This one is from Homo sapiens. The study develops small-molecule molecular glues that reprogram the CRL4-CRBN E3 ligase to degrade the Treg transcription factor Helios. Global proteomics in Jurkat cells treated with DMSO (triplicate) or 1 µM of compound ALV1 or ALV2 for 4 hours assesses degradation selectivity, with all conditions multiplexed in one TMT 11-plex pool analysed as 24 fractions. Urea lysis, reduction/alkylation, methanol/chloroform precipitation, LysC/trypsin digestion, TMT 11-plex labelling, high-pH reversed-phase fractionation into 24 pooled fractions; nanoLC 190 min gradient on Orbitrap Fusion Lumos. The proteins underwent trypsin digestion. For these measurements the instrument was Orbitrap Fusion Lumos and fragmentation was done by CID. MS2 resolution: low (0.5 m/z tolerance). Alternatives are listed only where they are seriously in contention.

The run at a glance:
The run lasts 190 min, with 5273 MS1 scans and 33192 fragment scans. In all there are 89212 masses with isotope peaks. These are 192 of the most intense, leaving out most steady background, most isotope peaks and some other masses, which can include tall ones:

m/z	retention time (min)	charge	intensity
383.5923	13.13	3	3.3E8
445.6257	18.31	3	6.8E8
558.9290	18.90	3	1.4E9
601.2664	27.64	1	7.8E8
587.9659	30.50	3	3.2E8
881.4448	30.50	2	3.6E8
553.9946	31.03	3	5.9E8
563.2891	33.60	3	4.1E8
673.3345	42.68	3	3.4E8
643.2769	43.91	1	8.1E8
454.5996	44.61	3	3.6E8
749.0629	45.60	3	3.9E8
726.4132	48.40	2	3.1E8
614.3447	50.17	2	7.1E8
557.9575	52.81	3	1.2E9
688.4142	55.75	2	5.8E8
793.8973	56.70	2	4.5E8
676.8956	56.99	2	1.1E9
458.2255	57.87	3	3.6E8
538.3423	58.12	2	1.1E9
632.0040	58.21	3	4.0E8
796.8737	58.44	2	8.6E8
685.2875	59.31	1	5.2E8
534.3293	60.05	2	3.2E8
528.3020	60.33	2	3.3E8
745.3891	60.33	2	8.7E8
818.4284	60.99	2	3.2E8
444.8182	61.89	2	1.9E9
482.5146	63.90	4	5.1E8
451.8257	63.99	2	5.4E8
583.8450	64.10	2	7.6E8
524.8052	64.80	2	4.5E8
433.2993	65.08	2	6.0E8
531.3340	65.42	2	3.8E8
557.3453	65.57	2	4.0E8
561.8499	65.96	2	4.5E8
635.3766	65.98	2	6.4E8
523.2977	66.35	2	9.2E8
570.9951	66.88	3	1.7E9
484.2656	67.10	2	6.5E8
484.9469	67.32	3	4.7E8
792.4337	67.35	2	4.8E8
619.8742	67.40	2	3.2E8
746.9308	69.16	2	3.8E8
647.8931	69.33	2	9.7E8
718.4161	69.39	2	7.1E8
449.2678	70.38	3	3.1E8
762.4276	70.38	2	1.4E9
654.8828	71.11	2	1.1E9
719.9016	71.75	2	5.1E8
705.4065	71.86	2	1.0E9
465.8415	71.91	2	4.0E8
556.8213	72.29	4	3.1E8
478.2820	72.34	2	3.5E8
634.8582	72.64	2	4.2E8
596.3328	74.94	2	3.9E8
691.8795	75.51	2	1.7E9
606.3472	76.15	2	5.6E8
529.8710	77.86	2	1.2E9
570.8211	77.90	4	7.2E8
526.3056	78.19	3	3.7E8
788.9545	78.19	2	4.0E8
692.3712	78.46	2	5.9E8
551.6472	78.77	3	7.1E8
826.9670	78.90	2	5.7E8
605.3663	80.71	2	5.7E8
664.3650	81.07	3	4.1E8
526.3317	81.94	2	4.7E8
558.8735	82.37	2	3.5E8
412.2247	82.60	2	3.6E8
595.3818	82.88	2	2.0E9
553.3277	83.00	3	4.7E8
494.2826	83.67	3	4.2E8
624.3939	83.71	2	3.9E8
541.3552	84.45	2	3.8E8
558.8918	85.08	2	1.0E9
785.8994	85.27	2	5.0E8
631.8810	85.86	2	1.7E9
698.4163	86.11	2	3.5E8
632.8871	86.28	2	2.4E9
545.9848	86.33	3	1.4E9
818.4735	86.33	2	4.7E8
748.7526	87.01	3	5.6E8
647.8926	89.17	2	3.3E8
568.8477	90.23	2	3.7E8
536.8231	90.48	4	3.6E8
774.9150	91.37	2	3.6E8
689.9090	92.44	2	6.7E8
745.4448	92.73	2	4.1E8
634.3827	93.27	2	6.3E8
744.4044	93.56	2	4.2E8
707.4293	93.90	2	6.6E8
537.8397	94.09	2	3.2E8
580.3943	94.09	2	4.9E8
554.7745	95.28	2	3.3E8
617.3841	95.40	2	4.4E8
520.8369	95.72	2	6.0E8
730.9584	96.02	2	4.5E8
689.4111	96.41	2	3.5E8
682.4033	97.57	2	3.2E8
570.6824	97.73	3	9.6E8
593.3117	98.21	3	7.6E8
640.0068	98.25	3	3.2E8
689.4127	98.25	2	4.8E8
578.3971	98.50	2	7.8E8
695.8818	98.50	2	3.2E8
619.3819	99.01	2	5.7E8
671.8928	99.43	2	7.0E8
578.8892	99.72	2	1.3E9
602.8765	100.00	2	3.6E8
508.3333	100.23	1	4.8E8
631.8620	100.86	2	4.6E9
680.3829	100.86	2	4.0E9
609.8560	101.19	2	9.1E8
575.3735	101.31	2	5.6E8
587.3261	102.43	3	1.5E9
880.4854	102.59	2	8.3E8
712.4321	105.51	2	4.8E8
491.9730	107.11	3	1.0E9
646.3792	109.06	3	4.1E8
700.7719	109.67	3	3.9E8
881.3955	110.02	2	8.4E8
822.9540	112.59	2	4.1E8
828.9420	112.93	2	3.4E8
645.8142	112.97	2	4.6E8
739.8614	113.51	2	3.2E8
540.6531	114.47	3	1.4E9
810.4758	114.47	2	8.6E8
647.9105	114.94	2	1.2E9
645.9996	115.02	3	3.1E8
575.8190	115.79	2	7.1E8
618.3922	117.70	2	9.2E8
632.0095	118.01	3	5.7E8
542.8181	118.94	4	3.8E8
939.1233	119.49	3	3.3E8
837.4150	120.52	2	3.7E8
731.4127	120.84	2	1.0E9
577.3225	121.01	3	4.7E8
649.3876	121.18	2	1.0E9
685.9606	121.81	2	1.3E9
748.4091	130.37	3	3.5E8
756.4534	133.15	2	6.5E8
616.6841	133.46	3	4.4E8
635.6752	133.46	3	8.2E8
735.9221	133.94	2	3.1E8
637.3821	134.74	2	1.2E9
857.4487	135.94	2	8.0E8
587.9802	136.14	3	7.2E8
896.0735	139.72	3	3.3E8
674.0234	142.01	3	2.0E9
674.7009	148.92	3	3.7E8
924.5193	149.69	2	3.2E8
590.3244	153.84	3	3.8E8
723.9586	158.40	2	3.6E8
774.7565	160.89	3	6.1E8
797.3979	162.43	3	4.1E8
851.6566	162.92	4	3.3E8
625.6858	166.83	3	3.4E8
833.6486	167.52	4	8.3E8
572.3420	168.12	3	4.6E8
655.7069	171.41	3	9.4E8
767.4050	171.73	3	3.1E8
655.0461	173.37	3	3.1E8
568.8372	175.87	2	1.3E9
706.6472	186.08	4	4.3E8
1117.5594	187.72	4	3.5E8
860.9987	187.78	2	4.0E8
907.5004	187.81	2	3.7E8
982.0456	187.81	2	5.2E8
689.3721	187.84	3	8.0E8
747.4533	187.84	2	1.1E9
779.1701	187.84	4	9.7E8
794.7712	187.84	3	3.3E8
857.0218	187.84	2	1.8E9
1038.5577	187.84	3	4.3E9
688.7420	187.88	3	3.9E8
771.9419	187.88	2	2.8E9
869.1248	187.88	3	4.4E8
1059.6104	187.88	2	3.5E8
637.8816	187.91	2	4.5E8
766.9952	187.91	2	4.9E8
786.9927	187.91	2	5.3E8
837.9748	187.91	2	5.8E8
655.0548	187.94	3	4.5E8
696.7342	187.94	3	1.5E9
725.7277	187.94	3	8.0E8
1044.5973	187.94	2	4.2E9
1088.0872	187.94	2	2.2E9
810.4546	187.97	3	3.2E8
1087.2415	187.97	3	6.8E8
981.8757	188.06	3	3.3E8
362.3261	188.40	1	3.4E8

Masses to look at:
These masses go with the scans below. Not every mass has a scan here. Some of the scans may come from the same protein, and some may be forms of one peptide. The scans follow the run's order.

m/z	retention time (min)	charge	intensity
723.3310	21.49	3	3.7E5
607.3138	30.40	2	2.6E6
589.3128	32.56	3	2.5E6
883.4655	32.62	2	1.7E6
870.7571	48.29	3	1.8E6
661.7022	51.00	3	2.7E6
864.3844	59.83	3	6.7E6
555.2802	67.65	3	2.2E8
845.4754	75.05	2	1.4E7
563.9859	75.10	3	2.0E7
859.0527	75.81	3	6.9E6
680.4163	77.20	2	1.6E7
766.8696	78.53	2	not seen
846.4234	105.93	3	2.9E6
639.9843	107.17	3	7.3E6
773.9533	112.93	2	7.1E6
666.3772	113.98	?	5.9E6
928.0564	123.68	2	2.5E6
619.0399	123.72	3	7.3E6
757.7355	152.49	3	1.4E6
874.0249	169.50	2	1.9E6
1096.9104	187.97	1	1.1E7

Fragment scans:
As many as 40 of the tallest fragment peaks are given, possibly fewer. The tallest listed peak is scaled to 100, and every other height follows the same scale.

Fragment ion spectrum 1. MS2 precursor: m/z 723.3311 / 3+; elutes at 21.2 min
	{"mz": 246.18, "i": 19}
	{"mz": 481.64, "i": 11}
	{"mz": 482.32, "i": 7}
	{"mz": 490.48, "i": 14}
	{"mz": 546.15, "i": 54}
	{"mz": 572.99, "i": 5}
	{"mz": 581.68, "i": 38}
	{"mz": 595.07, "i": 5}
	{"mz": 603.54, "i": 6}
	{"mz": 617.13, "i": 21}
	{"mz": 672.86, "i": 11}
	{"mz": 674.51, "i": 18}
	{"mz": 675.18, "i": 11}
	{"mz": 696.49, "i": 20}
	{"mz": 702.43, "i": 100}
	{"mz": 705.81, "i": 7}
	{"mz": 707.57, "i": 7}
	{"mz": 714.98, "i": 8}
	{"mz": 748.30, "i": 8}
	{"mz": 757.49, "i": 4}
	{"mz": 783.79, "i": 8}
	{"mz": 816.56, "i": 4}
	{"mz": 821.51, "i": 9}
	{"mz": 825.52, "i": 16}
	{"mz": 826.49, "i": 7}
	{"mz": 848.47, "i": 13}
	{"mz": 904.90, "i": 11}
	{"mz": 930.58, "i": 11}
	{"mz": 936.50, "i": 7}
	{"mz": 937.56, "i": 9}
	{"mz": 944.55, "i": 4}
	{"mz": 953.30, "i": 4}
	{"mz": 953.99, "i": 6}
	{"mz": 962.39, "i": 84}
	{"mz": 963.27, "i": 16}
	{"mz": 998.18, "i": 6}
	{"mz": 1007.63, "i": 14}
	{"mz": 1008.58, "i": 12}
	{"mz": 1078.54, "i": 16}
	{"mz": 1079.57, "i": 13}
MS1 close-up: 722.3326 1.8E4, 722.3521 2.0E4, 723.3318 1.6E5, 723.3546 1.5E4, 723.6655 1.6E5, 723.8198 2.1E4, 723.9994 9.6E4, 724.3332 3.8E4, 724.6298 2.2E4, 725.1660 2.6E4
Proposed peptides: {"[TMT6plex]-EYSSEHQAADM[Oxidation]AEIDAR": "99%"}
Protein: Centrosomal protein CCDC61 (CCDC61, Q9Y6R9)
Fragment ions:
mz,ion
246.18,y2+
603.54,y5+
821.51,y7+
936.50,y8+
1007.63,y9+
1078.54,y10+
696.49,b4+
825.52,b5+
546.15,b7++
581.68,b8++
617.13,b9++
748.30,b11++
783.79,b12++
904.90,b14++
595.07,y11-H2O++
944.55,b6-H2O+
674.51,y6+ or b10++
962.39,b15++ or b6+
826.49,b5+ isotope
1079.57,y10+ isotope

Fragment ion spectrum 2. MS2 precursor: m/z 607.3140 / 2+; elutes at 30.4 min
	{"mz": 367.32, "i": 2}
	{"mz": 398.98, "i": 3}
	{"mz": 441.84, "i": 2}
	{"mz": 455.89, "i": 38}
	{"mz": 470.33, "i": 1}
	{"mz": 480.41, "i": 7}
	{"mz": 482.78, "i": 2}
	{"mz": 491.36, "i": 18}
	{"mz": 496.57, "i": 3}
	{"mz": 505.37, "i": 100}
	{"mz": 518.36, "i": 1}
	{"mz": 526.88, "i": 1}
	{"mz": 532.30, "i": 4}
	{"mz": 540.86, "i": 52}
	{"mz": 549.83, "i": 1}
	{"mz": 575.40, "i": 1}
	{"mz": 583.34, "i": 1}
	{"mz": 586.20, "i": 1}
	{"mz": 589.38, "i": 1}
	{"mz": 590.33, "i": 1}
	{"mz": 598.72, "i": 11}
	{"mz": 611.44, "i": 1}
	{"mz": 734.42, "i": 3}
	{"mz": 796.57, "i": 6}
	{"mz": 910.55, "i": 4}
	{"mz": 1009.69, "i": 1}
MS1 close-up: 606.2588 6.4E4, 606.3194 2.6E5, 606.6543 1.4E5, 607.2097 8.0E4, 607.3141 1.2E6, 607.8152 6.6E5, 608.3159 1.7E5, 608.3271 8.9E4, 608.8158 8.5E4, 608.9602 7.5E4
Proposed peptides: {"[TMT6plex]-HIMGQNVAD": "99%"}
Protein: Large ribosomal subunit protein uL18 (RPL5, P46777)
Fragment ions:
mz,ion
734.42,y7+
367.32,b1+
480.41,b2+
611.44,b3+
796.57,b5+
398.98,b5++
910.55,b6+
455.89,b6++
505.37,b7++
540.86,b8++
598.72,prec-H2O++

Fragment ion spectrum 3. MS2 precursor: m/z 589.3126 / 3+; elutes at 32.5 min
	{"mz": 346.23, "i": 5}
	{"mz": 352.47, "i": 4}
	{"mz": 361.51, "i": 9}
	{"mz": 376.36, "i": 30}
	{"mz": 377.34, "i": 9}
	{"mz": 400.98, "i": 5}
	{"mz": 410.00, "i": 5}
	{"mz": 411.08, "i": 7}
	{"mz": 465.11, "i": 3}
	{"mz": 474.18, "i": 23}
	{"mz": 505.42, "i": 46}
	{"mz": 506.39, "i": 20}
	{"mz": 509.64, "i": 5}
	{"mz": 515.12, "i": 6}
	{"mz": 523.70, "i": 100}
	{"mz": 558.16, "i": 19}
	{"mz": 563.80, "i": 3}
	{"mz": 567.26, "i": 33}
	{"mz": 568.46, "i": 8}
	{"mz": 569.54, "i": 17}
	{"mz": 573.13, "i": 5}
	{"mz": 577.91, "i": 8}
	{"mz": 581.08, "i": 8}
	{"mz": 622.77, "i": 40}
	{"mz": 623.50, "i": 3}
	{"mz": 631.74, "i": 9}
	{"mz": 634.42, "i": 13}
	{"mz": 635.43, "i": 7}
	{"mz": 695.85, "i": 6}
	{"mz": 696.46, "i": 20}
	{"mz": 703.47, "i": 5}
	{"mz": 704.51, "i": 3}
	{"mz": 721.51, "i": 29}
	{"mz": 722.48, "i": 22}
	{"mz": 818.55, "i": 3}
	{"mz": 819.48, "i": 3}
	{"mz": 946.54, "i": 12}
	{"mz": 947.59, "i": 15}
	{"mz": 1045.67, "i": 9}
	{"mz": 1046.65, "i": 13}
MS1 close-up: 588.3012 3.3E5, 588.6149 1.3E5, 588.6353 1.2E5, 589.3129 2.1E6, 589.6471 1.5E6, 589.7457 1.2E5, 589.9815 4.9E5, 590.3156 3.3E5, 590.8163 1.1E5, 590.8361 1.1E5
Proposed peptides: {"[TMT6plex]-VGESSEQVSEEK[TMT6plex]": "99%"}
Protein: Zinc finger E-box-binding homeobox 1 (ZEB1, P37275)
Fragment ions:
mz,ion
376.36,y1+
505.42,y2+
634.42,y3+
721.51,y4+
361.51,y4++
818.55,b6+
410.00,b6++
946.54,b7+
1045.67,b8+
523.70,b8++
567.26,b9++
631.74,b10++
695.85,b11++
703.47,y4-H2O+
400.98,b6-H2O++
558.16,b9-H2O++
622.77,b10-H2O++
377.34,y1+ isotope
506.39,y2+ isotope
635.43,y3+ isotope

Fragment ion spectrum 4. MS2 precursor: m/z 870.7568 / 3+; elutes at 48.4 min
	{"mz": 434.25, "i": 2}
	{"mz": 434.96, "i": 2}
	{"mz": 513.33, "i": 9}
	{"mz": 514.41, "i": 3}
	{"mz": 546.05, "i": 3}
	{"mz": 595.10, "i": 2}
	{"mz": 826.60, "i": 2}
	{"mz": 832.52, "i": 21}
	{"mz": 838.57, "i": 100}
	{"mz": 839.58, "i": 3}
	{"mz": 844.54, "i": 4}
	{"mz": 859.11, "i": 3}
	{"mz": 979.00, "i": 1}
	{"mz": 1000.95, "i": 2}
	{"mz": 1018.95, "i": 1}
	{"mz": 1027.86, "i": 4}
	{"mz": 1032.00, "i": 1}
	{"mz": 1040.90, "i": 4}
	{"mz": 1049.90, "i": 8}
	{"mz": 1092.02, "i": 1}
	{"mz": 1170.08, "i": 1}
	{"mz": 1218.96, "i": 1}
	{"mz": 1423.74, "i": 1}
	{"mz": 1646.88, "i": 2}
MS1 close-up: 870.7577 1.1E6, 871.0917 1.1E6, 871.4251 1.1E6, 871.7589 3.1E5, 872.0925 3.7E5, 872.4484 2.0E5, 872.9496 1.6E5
Proposed peptides: {"[TMT6plex]-TSQC[Carbamidomethyl]SSPSLSASPGS[Phospho]PTRPQIR": "40%", "[TMT6plex]-TSQC[Carbamidomethyl]SSPSLSAS[Phospho]PGSPTRPQIR": "10%", "[TMT6plex]-TSQC[Carbamidomethyl]SS[Phospho]PSLSASPGSPTRPQIR": "10%", "something unlisted": "40%"}
Protein: Zinc finger E-box-binding homeobox 1 (ZEB1, P37275), if the peptide is right
Fragment ions, taking the likeliest candidate:
mz,ion
513.33,y4+
434.25,y7++
1049.90,b18++
1000.95,b18-H3PO4++
838.57,prec-H3PO4+++
514.41,y4+ isotope

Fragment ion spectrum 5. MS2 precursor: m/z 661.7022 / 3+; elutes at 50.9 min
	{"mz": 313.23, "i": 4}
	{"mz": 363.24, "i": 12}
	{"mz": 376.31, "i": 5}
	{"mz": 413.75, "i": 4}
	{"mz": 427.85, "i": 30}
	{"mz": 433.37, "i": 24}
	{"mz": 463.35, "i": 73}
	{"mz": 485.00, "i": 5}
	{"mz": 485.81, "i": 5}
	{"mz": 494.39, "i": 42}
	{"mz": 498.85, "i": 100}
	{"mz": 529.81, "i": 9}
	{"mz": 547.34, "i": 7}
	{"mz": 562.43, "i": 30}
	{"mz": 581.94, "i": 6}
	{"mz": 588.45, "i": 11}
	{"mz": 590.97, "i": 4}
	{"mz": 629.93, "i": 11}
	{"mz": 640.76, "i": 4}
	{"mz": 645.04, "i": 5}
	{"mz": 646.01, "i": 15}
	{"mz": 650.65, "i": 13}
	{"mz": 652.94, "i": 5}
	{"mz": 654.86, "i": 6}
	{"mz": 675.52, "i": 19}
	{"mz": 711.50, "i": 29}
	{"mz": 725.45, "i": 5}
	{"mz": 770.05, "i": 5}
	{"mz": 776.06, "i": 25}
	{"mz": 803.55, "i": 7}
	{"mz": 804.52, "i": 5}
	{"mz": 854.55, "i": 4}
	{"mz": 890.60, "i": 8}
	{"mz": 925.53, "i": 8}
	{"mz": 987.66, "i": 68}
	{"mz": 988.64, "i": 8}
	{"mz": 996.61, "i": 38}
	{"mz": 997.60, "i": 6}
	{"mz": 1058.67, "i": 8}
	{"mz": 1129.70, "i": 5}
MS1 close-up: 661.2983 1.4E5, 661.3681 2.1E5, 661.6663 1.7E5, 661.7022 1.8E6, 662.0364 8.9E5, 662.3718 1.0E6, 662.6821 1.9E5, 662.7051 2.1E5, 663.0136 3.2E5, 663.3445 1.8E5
Proposed peptides: {"[TMT6plex]-SSALHEAAPSQLEGK[TMT6plex]": "99%"}
Protein: Uncharacterized protein C1orf198 (C1orf198, Q9H425)
Fragment ions:
mz,ion
433.37,y2+
562.43,y3+
675.52,y4+
803.55,y5+
890.60,y6+
987.66,y7+
494.39,y7++
1058.67,y8+
529.81,y8++
1129.70,y9+
629.93,y10++
588.45,b4+
725.45,b5+
363.24,b5++
854.55,b6+
427.85,b6++
925.53,b7+
463.35,b7++
996.61,b8+
498.85,b8++
547.34,b9++
590.97,b10++
654.86,b11++
711.50,b12++
776.06,b13++
581.94,b10-H2O++
646.01,b11-H2O++
988.64,y7+ isotope
997.60,b8+ isotope

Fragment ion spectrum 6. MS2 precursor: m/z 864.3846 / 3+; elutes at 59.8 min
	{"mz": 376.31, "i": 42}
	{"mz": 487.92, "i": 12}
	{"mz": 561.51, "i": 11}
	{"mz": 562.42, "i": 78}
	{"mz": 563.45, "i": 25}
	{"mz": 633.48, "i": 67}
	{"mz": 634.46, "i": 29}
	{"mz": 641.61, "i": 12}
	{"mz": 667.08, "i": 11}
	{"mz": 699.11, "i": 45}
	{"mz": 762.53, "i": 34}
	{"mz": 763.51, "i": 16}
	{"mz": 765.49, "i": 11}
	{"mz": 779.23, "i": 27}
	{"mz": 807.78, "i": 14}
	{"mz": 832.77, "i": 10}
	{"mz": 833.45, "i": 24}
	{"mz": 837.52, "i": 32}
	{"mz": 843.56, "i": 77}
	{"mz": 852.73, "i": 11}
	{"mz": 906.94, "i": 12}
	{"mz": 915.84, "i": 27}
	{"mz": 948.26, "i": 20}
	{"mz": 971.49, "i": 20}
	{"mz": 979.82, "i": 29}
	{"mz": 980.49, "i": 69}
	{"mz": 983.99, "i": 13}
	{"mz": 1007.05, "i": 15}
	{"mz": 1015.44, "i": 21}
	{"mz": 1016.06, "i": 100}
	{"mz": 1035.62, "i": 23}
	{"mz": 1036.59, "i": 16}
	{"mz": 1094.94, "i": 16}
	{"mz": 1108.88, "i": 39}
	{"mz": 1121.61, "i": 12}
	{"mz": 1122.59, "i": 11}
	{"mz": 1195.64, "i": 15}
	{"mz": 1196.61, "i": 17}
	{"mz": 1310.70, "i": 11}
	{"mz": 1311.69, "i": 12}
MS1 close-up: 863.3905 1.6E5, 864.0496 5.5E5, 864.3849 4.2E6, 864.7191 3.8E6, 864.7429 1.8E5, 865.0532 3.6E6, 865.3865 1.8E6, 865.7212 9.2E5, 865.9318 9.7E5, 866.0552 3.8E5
Proposed peptides: {"[TMT6plex]-M[Oxidation]HTSTGGGFC[Carbamidomethyl]DC[Carbamidomethyl]GDTEAWK[TMT6plex]": "99%"}
Protein: E3 ubiquitin-protein ligase UBR1 (UBR1, Q8IWV7)
Fragment ions:
mz,ion
376.31,y1+
562.42,y2+
633.48,y3+
762.53,y4+
1035.62,y7+
1195.64,y8+
1310.70,y9+
487.92,b8++
1121.61,b9+
561.51,b9++
641.61,b10++
699.11,b11++
779.23,b12++
807.78,b13++
915.84,b15++
1015.44,b17++
1108.88,b18++
563.45,y2+ isotope
634.46,y3+ isotope
763.51,y4+ isotope
1036.59,y7+ isotope

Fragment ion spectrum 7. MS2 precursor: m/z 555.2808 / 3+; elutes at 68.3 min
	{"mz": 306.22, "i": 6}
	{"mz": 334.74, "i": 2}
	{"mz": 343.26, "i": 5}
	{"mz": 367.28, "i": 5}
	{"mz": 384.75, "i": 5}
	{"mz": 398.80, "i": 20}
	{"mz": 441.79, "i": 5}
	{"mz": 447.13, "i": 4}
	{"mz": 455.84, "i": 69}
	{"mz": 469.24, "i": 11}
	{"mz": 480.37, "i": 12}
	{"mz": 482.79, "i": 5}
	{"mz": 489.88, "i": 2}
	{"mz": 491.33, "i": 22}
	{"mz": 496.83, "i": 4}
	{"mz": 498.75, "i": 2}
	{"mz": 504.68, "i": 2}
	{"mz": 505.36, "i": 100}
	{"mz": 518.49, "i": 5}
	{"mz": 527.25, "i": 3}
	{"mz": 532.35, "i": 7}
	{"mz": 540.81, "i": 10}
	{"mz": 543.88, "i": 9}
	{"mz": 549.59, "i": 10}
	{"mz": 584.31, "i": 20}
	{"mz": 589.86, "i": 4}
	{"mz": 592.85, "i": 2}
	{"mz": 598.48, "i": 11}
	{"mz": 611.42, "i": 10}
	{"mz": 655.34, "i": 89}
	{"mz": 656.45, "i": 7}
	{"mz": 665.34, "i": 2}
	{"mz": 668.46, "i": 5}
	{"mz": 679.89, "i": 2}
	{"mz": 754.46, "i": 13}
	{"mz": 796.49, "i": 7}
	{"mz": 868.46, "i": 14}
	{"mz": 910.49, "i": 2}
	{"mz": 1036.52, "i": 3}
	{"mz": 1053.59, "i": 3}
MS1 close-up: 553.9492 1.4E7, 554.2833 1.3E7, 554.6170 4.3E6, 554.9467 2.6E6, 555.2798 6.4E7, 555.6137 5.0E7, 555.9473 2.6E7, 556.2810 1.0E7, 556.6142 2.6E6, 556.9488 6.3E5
Compared with scan 2, the neutral mass is about 450.21 Da heavier. Shared peaks include scan 2's b2+, b3+, b5+, b5++, b6+, b6++, b7++ and b8++.
Proposed peptides: {"[TMT6plex]-HIMGQNVADYMR": "99%"}
Protein: Large ribosomal subunit protein uL18 (RPL5, P46777)
Fragment ions:
mz,ion
306.22,y2+
469.24,y3+
584.31,y4+
655.34,y5+
754.46,y6+
868.46,y7+
1053.59,y9+
527.25,y9++
592.85,y10++
367.28,b1+
480.37,b2+
611.42,b3+
668.46,b4+
796.49,b5+
398.80,b5++
910.49,b6+
455.84,b6++
505.36,b7++
540.81,b8++
598.48,b9++
679.89,b10++
1036.52,y9-NH3+
518.49,y9-H2O++
549.59,prec-H2O+++
656.45,y5+ isotope

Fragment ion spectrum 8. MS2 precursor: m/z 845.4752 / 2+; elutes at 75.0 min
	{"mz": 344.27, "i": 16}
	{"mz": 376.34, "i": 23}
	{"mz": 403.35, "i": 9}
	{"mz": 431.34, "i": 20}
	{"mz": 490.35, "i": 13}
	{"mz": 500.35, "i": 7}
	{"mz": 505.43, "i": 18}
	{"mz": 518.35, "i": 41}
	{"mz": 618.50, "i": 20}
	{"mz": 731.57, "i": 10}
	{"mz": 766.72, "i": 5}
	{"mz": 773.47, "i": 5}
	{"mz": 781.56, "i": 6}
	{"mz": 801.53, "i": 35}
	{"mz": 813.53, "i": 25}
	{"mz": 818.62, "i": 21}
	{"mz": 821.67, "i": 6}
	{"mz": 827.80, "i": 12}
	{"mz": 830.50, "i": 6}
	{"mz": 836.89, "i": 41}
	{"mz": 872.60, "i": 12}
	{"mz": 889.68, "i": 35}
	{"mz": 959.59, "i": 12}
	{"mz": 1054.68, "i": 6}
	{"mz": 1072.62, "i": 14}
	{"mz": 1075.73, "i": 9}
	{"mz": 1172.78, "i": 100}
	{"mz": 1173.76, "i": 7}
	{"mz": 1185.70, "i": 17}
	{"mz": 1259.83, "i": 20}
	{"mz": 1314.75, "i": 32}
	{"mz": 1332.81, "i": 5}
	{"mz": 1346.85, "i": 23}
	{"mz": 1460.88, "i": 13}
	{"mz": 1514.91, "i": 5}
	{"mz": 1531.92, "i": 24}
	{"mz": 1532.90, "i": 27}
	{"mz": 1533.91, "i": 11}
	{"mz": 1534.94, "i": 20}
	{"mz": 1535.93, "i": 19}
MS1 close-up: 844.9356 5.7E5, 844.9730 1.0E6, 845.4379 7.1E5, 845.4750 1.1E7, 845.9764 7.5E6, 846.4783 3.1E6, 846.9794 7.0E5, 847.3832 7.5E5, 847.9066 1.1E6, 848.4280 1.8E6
Proposed peptides: {"[TMT6plex]-NSSPGEASLLEK[TMT6plex]": "99%"}
Protein: Nucleolar protein 8 (NOL8, Q76FK4)
Fragment ions:
mz,ion
376.34,y1+
505.43,y2+
618.50,y3+
731.57,y4+
818.62,y5+
889.68,y6+
1075.73,y8+
1172.78,y9+
1259.83,y10+
1346.85,y11+
344.27,b1+
431.34,b2+
518.35,b3+
801.53,b6+
959.59,b8+
1072.62,b9+
1185.70,b10+
1314.75,b11+
500.35,b3-H2O+
1054.68,b9-H2O+
403.35,a2+
490.35,a3+
773.47,a6+
872.60,b7+ or y6-NH3+
836.89,prec-H2O++
1173.76,y9+ isotope

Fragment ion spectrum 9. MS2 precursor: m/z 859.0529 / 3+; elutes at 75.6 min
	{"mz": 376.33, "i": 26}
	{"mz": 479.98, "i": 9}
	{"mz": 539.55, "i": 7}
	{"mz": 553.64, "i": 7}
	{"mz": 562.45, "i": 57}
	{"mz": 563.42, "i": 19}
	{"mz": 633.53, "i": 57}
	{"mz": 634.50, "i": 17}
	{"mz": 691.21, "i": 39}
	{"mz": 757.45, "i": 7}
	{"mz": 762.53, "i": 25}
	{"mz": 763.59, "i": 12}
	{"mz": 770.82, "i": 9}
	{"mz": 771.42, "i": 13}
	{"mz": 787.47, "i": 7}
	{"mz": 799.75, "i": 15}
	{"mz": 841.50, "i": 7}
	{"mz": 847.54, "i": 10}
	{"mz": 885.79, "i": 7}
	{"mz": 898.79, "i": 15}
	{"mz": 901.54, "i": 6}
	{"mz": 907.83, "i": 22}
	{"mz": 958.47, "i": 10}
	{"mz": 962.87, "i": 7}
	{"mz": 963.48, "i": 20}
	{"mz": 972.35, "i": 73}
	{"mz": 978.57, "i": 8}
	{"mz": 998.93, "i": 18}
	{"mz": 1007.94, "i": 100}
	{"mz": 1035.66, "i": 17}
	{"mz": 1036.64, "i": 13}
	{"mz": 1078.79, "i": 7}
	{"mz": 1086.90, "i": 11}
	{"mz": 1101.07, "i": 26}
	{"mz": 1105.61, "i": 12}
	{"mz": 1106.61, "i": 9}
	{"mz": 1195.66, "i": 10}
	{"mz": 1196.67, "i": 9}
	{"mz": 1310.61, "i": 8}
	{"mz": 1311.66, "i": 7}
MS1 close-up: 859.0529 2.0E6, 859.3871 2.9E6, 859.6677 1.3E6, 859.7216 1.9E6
Compared with scan 6, the neutral mass is about 16.00 Da lighter. Shared peaks include that scan's y1+, y2+, y4+, y7+, y8+ and y9+. Moved by the same mass, divided by the ion's charge: that scan's b8++ to 479.98, b9+ to 1105.61, b9++ to 553.64, b11++ to 691.21, b12++ to 770.82.
Proposed peptides: {"[TMT6plex]-MHTSTGGGFC[Carbamidomethyl]DC[Carbamidomethyl]GDTEAWK[TMT6plex]": "99%"}
Protein: E3 ubiquitin-protein ligase UBR1 (UBR1, Q8IWV7)
Fragment ions:
mz,ion
376.33,y1+
562.45,y2+
762.53,y4+
978.57,y6+
1035.66,y7+
1195.66,y8+
1310.61,y9+
787.47,b5+
901.54,b7+
958.47,b8+
479.98,b8++
1105.61,b9+
553.64,b9++
691.21,b11++
770.82,b12++
799.75,b13++
907.83,b15++
972.35,b16++
962.87,b16-H2O++
633.53,y3+ or b10++
563.42,y2+ isotope
763.59,y4+ isotope
1036.64,y7+ isotope
1106.61,b9+ isotope
1196.67,y8+ isotope
1311.66,y9+ isotope

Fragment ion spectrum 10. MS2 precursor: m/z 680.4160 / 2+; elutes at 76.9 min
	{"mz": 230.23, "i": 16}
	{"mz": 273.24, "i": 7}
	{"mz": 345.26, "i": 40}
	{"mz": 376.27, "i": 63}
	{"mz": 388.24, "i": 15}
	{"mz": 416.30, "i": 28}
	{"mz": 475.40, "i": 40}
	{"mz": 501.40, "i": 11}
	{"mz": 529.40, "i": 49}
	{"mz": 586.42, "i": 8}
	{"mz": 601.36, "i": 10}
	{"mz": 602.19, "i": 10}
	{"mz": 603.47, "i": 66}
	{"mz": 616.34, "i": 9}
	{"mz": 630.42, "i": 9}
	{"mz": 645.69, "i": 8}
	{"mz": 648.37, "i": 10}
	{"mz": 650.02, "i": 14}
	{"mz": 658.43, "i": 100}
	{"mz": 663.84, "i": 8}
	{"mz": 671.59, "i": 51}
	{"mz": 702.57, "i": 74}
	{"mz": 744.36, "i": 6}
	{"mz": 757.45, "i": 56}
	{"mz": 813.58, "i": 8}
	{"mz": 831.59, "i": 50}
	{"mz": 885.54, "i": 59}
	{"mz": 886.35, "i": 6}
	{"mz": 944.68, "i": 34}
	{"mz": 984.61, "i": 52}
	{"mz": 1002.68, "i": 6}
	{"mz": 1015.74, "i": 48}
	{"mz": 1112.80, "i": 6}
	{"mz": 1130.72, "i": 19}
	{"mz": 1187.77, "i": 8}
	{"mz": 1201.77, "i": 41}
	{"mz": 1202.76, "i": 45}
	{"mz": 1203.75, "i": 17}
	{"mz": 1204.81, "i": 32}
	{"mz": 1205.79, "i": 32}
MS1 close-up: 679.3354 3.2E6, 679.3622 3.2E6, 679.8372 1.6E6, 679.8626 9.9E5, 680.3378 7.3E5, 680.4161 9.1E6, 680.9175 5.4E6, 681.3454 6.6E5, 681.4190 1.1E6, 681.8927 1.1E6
Proposed peptides: {"[TMT6plex]-DALEVQVK[TMT6plex]": "99%"}
Protein: RING finger protein unkempt homolog (UNK, Q9C0B0)
Fragment ions:
mz,ion
376.27,y1+
475.40,y2+
603.47,y3+
702.57,y4+
831.59,y5+
944.68,y6+
1015.74,y7+
345.26,b1+
416.30,b2+
529.40,b3+
658.43,b4+
757.45,b5+
885.54,b6+
984.61,b7+
586.42,y3-NH3+
813.58,y5-H2O+
388.24,a2+
501.40,a3+
630.42,a4+
671.59,prec-H2O++
886.35,b6+ isotope

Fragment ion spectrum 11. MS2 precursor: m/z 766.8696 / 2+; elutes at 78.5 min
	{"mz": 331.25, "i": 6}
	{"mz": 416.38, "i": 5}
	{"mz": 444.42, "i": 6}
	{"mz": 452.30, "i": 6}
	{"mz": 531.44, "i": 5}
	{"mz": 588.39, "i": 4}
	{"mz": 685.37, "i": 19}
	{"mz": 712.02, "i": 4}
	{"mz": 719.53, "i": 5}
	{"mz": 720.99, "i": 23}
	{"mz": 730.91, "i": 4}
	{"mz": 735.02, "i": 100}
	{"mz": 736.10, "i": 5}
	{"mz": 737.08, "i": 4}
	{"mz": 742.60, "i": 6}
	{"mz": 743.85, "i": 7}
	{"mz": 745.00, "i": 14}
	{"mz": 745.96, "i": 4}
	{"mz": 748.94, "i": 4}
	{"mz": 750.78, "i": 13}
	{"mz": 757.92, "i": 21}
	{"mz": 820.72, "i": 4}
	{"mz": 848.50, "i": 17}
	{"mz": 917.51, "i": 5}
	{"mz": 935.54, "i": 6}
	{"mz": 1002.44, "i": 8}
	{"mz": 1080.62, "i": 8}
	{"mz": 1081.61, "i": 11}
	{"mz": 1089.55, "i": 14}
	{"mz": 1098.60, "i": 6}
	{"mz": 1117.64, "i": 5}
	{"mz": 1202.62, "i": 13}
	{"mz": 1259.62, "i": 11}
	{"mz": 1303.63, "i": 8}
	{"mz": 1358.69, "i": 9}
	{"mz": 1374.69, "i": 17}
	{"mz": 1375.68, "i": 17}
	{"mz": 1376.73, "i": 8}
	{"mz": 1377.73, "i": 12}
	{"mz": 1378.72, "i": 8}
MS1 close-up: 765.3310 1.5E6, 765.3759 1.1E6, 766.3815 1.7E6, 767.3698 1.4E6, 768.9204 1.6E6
Proposed peptides: none found

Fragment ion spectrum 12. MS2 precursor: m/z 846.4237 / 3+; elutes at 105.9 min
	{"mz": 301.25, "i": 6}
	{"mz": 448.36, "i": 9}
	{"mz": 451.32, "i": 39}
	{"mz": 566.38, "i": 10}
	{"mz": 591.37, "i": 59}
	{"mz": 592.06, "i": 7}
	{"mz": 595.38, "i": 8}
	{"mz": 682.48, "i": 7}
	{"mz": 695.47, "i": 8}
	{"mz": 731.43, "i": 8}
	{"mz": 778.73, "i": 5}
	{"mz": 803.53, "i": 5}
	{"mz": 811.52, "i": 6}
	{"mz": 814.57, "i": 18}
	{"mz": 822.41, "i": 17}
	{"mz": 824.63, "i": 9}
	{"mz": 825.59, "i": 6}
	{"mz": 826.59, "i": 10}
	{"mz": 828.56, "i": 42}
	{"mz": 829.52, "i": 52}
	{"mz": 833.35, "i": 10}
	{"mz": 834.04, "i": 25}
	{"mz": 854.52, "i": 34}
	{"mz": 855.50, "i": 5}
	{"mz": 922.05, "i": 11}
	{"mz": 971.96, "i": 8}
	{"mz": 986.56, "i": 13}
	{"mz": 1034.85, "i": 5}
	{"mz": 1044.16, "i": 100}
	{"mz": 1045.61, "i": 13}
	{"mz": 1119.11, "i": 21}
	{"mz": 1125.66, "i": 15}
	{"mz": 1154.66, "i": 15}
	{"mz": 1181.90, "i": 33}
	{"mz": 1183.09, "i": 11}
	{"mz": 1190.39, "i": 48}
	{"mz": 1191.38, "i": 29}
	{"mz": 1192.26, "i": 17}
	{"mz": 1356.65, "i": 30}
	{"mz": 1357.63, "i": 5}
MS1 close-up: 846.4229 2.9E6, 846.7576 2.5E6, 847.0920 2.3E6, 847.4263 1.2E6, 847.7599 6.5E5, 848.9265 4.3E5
Proposed peptides: {"[TMT6plex]-AFFSGDQASTDK[TMT6plex]EEDYIR": "99%"}
Protein: Ribonuclease H2 subunit B (RNASEH2B, Q5TBB1)
Fragment ions:
mz,ion
451.32,y3+
566.38,y4+
695.47,y5+
824.63,y6+
591.37,y7++
778.73,y11++
971.96,y15++
1045.61,y16++
1119.11,y17++
301.25,b1+
448.36,b2+
595.38,b3+
682.48,b4+
854.52,b6+
1356.65,b11+
922.05,b13++
986.56,b14++
1044.16,b15++
1125.66,b16++
826.59,a6+
1181.90,y7+ or b17++
825.59,y6+ isotope
855.50,b6+ isotope
1357.63,b11+ isotope

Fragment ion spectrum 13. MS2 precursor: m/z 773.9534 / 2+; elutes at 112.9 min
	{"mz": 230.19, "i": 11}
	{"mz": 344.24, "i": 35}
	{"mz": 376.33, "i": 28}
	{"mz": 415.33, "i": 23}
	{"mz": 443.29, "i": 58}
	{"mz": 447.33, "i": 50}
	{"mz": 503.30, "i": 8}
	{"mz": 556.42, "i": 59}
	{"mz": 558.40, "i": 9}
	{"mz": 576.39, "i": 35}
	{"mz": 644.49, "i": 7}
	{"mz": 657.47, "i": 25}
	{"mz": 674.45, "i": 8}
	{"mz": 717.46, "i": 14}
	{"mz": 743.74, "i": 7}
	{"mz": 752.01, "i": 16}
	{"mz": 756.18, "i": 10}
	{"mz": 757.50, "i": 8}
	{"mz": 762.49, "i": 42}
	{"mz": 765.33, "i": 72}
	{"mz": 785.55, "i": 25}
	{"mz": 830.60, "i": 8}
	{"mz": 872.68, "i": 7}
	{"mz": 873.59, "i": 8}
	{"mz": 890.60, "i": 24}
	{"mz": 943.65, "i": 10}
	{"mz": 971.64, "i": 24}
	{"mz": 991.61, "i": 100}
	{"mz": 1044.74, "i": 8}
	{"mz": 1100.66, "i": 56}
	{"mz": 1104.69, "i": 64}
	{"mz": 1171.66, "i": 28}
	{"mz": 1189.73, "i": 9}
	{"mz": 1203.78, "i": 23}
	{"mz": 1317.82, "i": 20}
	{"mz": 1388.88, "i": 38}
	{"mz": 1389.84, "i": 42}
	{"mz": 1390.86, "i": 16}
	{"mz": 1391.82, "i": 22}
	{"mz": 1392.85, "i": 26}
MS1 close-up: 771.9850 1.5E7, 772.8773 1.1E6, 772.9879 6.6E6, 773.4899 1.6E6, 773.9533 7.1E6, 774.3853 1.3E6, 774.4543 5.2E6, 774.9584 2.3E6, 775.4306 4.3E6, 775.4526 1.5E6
Proposed peptides: {"[TMT6plex]-NVITQWEAK[TMT6plex]": "99%"}
Protein: G kinase-anchoring protein 1 (GKAP1, Q5VSY0)
Fragment ions:
mz,ion
376.33,y1+
447.33,y2+
576.39,y3+
762.49,y4+
890.60,y5+
991.61,y6+
1104.69,y7+
1203.78,y8+
344.24,b1+
443.29,b2+
556.42,b3+
657.47,b4+
785.55,b5+
971.64,b6+
1100.66,b7+
1171.66,b8+
558.40,y3-H2O+
872.68,y5-H2O+
873.59,y5-NH3+
415.33,a2+
757.50,a5+
943.65,a6+
765.33,prec-H2O++

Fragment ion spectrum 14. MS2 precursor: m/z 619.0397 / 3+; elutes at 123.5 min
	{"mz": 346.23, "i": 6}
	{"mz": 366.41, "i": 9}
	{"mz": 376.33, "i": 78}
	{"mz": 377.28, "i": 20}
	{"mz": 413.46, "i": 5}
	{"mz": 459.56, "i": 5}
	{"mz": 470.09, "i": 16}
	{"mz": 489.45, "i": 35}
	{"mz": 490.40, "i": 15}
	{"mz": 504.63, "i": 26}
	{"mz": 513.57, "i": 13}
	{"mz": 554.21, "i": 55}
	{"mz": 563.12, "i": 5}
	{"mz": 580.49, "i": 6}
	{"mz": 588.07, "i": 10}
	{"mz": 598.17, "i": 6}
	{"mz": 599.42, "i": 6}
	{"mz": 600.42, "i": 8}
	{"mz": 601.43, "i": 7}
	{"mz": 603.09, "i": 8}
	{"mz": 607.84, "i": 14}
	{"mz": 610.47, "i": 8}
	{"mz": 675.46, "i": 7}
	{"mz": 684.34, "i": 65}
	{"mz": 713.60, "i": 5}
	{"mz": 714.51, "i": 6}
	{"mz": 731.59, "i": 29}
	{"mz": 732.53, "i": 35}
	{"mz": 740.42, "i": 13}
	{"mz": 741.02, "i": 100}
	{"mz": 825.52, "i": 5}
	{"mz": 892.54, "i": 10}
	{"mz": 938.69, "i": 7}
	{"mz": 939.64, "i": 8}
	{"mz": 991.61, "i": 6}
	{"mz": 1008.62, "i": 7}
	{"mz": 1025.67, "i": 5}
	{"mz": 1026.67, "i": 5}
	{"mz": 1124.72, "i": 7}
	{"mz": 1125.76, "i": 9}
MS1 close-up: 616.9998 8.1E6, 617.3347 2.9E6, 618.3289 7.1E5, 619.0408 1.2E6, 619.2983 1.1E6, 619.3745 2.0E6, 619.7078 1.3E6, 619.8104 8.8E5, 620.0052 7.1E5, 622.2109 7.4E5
Proposed peptides: {"[TMT6plex]-PLQEQLSVNQIK[TMT6plex]": "99%"}
Protein: Zinc finger E-box-binding homeobox 1 (ZEB1, P37275)
Fragment ions:
mz,ion
376.33,y1+
489.45,y2+
731.59,y4+
366.41,y4++
459.56,y6++
825.52,b5+
938.69,b6+
470.09,b6++
1025.67,b7+
513.57,b7++
1124.72,b8+
563.12,b8++
684.34,b10++
740.42,b11++
599.42,y3-H2O+
600.42,y3-NH3+
713.60,y4-H2O+
714.51,y4-NH3+
1008.62,b7-NH3+
504.63,b7-H2O++
554.21,b8-H2O++
377.28,y1+ isotope
490.40,y2+ isotope

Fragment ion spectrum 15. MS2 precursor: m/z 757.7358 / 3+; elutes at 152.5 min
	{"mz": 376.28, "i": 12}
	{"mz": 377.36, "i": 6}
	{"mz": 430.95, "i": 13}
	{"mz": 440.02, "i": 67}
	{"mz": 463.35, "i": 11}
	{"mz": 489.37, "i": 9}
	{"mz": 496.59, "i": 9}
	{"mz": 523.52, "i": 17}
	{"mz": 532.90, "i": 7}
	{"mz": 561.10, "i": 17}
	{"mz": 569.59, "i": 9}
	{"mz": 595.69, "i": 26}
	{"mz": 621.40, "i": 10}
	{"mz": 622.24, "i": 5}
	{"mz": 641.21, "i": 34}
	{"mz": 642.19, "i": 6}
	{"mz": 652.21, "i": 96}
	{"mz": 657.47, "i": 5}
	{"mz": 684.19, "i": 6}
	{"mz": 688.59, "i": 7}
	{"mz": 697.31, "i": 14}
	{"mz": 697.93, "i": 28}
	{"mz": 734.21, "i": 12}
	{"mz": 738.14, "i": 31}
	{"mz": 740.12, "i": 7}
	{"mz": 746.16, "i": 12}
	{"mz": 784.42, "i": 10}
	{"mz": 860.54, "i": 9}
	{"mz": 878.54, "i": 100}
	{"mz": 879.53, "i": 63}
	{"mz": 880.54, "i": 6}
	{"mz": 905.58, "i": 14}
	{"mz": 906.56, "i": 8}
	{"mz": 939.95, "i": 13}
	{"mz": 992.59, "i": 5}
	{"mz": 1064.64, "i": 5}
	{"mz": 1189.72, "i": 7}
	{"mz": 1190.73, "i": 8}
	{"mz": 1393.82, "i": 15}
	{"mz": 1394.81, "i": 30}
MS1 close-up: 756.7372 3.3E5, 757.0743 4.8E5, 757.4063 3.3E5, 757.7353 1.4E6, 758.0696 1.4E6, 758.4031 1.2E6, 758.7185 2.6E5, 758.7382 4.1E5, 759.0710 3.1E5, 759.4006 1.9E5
Proposed peptides: {"[TMT6plex]-LLSSGAFSAGC[Carbamidomethyl]IPC[Carbamidomethyl]GTSK[TMT6plex]": "90%"}
Protein: Histone demethylase UTY (UTY, O14607)
Fragment ions:
mz,ion
376.28,y1+
463.35,y2+
621.40,y4+
878.54,y6+
440.02,y6++
496.59,y7++
684.19,y11++
905.58,b7+
992.59,b8+
561.10,b10++
641.21,b11++
1393.82,b12+
697.31,b12++
746.16,b13++
860.54,y6-H2O+
523.52,b9-H2O++
688.59,b12-H2O++
939.95,b17-H2O++ or b17-NH3++
622.24,y4+ isotope
879.53,y6+ isotope
906.56,b7+ isotope

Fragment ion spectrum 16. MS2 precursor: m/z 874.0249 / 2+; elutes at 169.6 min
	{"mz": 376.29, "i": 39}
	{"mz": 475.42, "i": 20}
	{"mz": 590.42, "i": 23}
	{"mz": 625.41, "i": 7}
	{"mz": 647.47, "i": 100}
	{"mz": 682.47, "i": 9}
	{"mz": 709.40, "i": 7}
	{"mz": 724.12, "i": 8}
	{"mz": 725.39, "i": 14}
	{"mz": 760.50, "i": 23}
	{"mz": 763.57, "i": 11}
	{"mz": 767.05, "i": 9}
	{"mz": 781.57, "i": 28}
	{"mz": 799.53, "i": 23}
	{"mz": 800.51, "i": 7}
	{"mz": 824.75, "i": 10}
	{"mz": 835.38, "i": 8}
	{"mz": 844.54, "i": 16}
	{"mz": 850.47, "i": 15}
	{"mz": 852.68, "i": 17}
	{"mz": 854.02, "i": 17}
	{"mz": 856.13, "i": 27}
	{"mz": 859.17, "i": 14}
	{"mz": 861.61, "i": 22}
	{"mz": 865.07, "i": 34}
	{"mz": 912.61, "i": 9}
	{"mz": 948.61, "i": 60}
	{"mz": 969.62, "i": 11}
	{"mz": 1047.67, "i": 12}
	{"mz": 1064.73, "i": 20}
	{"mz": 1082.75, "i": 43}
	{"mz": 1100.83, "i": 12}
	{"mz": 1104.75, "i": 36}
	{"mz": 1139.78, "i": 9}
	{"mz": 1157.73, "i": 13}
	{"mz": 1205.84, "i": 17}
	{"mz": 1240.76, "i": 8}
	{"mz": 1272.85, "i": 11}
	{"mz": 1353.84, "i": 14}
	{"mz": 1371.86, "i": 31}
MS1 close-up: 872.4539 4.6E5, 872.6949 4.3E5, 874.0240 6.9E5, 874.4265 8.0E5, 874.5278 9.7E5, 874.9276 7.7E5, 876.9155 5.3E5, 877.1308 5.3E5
Proposed peptides: {"TILTLTGVSTLGDVK[TMT6plex]": "99%"}
Protein: Glycerol-3-phosphate phosphatase (PGP, A6NDG6)
Fragment ions:
mz,ion
376.29,y1+
475.42,y2+
590.42,y3+
647.47,y4+
760.50,y5+
861.61,y6+
948.61,y7+
1047.67,y8+
1104.75,y9+
1205.84,y10+
767.05,y13++
799.53,b8+
1100.83,b11+
1157.73,b12+
1272.85,b13+
1371.86,b14+
844.54,y6-NH3+
625.41,b6-H2O+
682.47,b7-H2O+
781.57,b8-H2O+
969.62,b10-H2O+
1082.75,b11-H2O+
1139.78,b12-H2O+
1353.84,b14-H2O+
865.07,prec-H2O++
800.51,b8+ isotope

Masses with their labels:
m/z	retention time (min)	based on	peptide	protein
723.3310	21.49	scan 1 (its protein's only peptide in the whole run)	[TMT6plex]-EYSSEHQAADM[Oxidation]AEIDAR	CCDC61 (rests on one peptide)
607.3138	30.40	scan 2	[TMT6plex]-HIMGQNVAD	RPL5
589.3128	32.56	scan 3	[TMT6plex]-VGESSEQVSEEK[TMT6plex]	ZEB1
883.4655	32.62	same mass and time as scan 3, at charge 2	[TMT6plex]-VGESSEQVSEEK[TMT6plex]	ZEB1
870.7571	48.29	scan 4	[TMT6plex]-TSQC[Carbamidomethyl]SSPSLSASPGS[Phospho]PTRPQIR (only a guess)	ZEB1, if the peptide is right
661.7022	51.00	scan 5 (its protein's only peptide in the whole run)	[TMT6plex]-SSALHEAAPSQLEGK[TMT6plex]	C1orf198 (rests on one peptide)
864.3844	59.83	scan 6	[TMT6plex]-M[Oxidation]HTSTGGGFC[Carbamidomethyl]DC[Carbamidomethyl]GDTEAWK[TMT6plex]	UBR1
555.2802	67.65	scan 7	[TMT6plex]-HIMGQNVADYMR	RPL5
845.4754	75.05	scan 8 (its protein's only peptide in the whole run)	[TMT6plex]-NSSPGEASLLEK[TMT6plex]	NOL8 (rests on one peptide)
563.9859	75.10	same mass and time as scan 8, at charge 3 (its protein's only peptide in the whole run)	[TMT6plex]-NSSPGEASLLEK[TMT6plex]	NOL8 (rests on one peptide)
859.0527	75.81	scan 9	[TMT6plex]-MHTSTGGGFC[Carbamidomethyl]DC[Carbamidomethyl]GDTEAWK[TMT6plex]	UBR1
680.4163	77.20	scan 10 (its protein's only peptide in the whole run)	[TMT6plex]-DALEVQVK[TMT6plex]	UNK (rests on one peptide)
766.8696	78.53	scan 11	unknown	-
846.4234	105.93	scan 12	[TMT6plex]-AFFSGDQASTDK[TMT6plex]EEDYIR	RNASEH2B
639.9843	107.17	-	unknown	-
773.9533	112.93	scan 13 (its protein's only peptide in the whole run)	[TMT6plex]-NVITQWEAK[TMT6plex]	GKAP1 (rests on one peptide)
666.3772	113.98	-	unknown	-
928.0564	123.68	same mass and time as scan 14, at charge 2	[TMT6plex]-PLQEQLSVNQIK[TMT6plex]	ZEB1
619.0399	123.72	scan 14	[TMT6plex]-PLQEQLSVNQIK[TMT6plex]	ZEB1
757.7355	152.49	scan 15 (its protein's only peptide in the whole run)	[TMT6plex]-LLSSGAFSAGC[Carbamidomethyl]IPC[Carbamidomethyl]GTSK[TMT6plex]	UTY (rests on one peptide)
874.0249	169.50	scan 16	TILTLTGVSTLGDVK[TMT6plex]	PGP
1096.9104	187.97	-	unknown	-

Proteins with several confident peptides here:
- Scans 2 and 7: 2 peptides of Large ribosomal subunit protein uL18 (RPL5, P46777). These scans cover residues 198-209 of its 297 residues.
- Scans 3 and 14: 2 peptides of Zinc finger E-box-binding homeobox 1 (ZEB1, P37275). These scans cover residues 336-347 and 1109-1120 of its 1124 residues. Scan 4 may belong here too.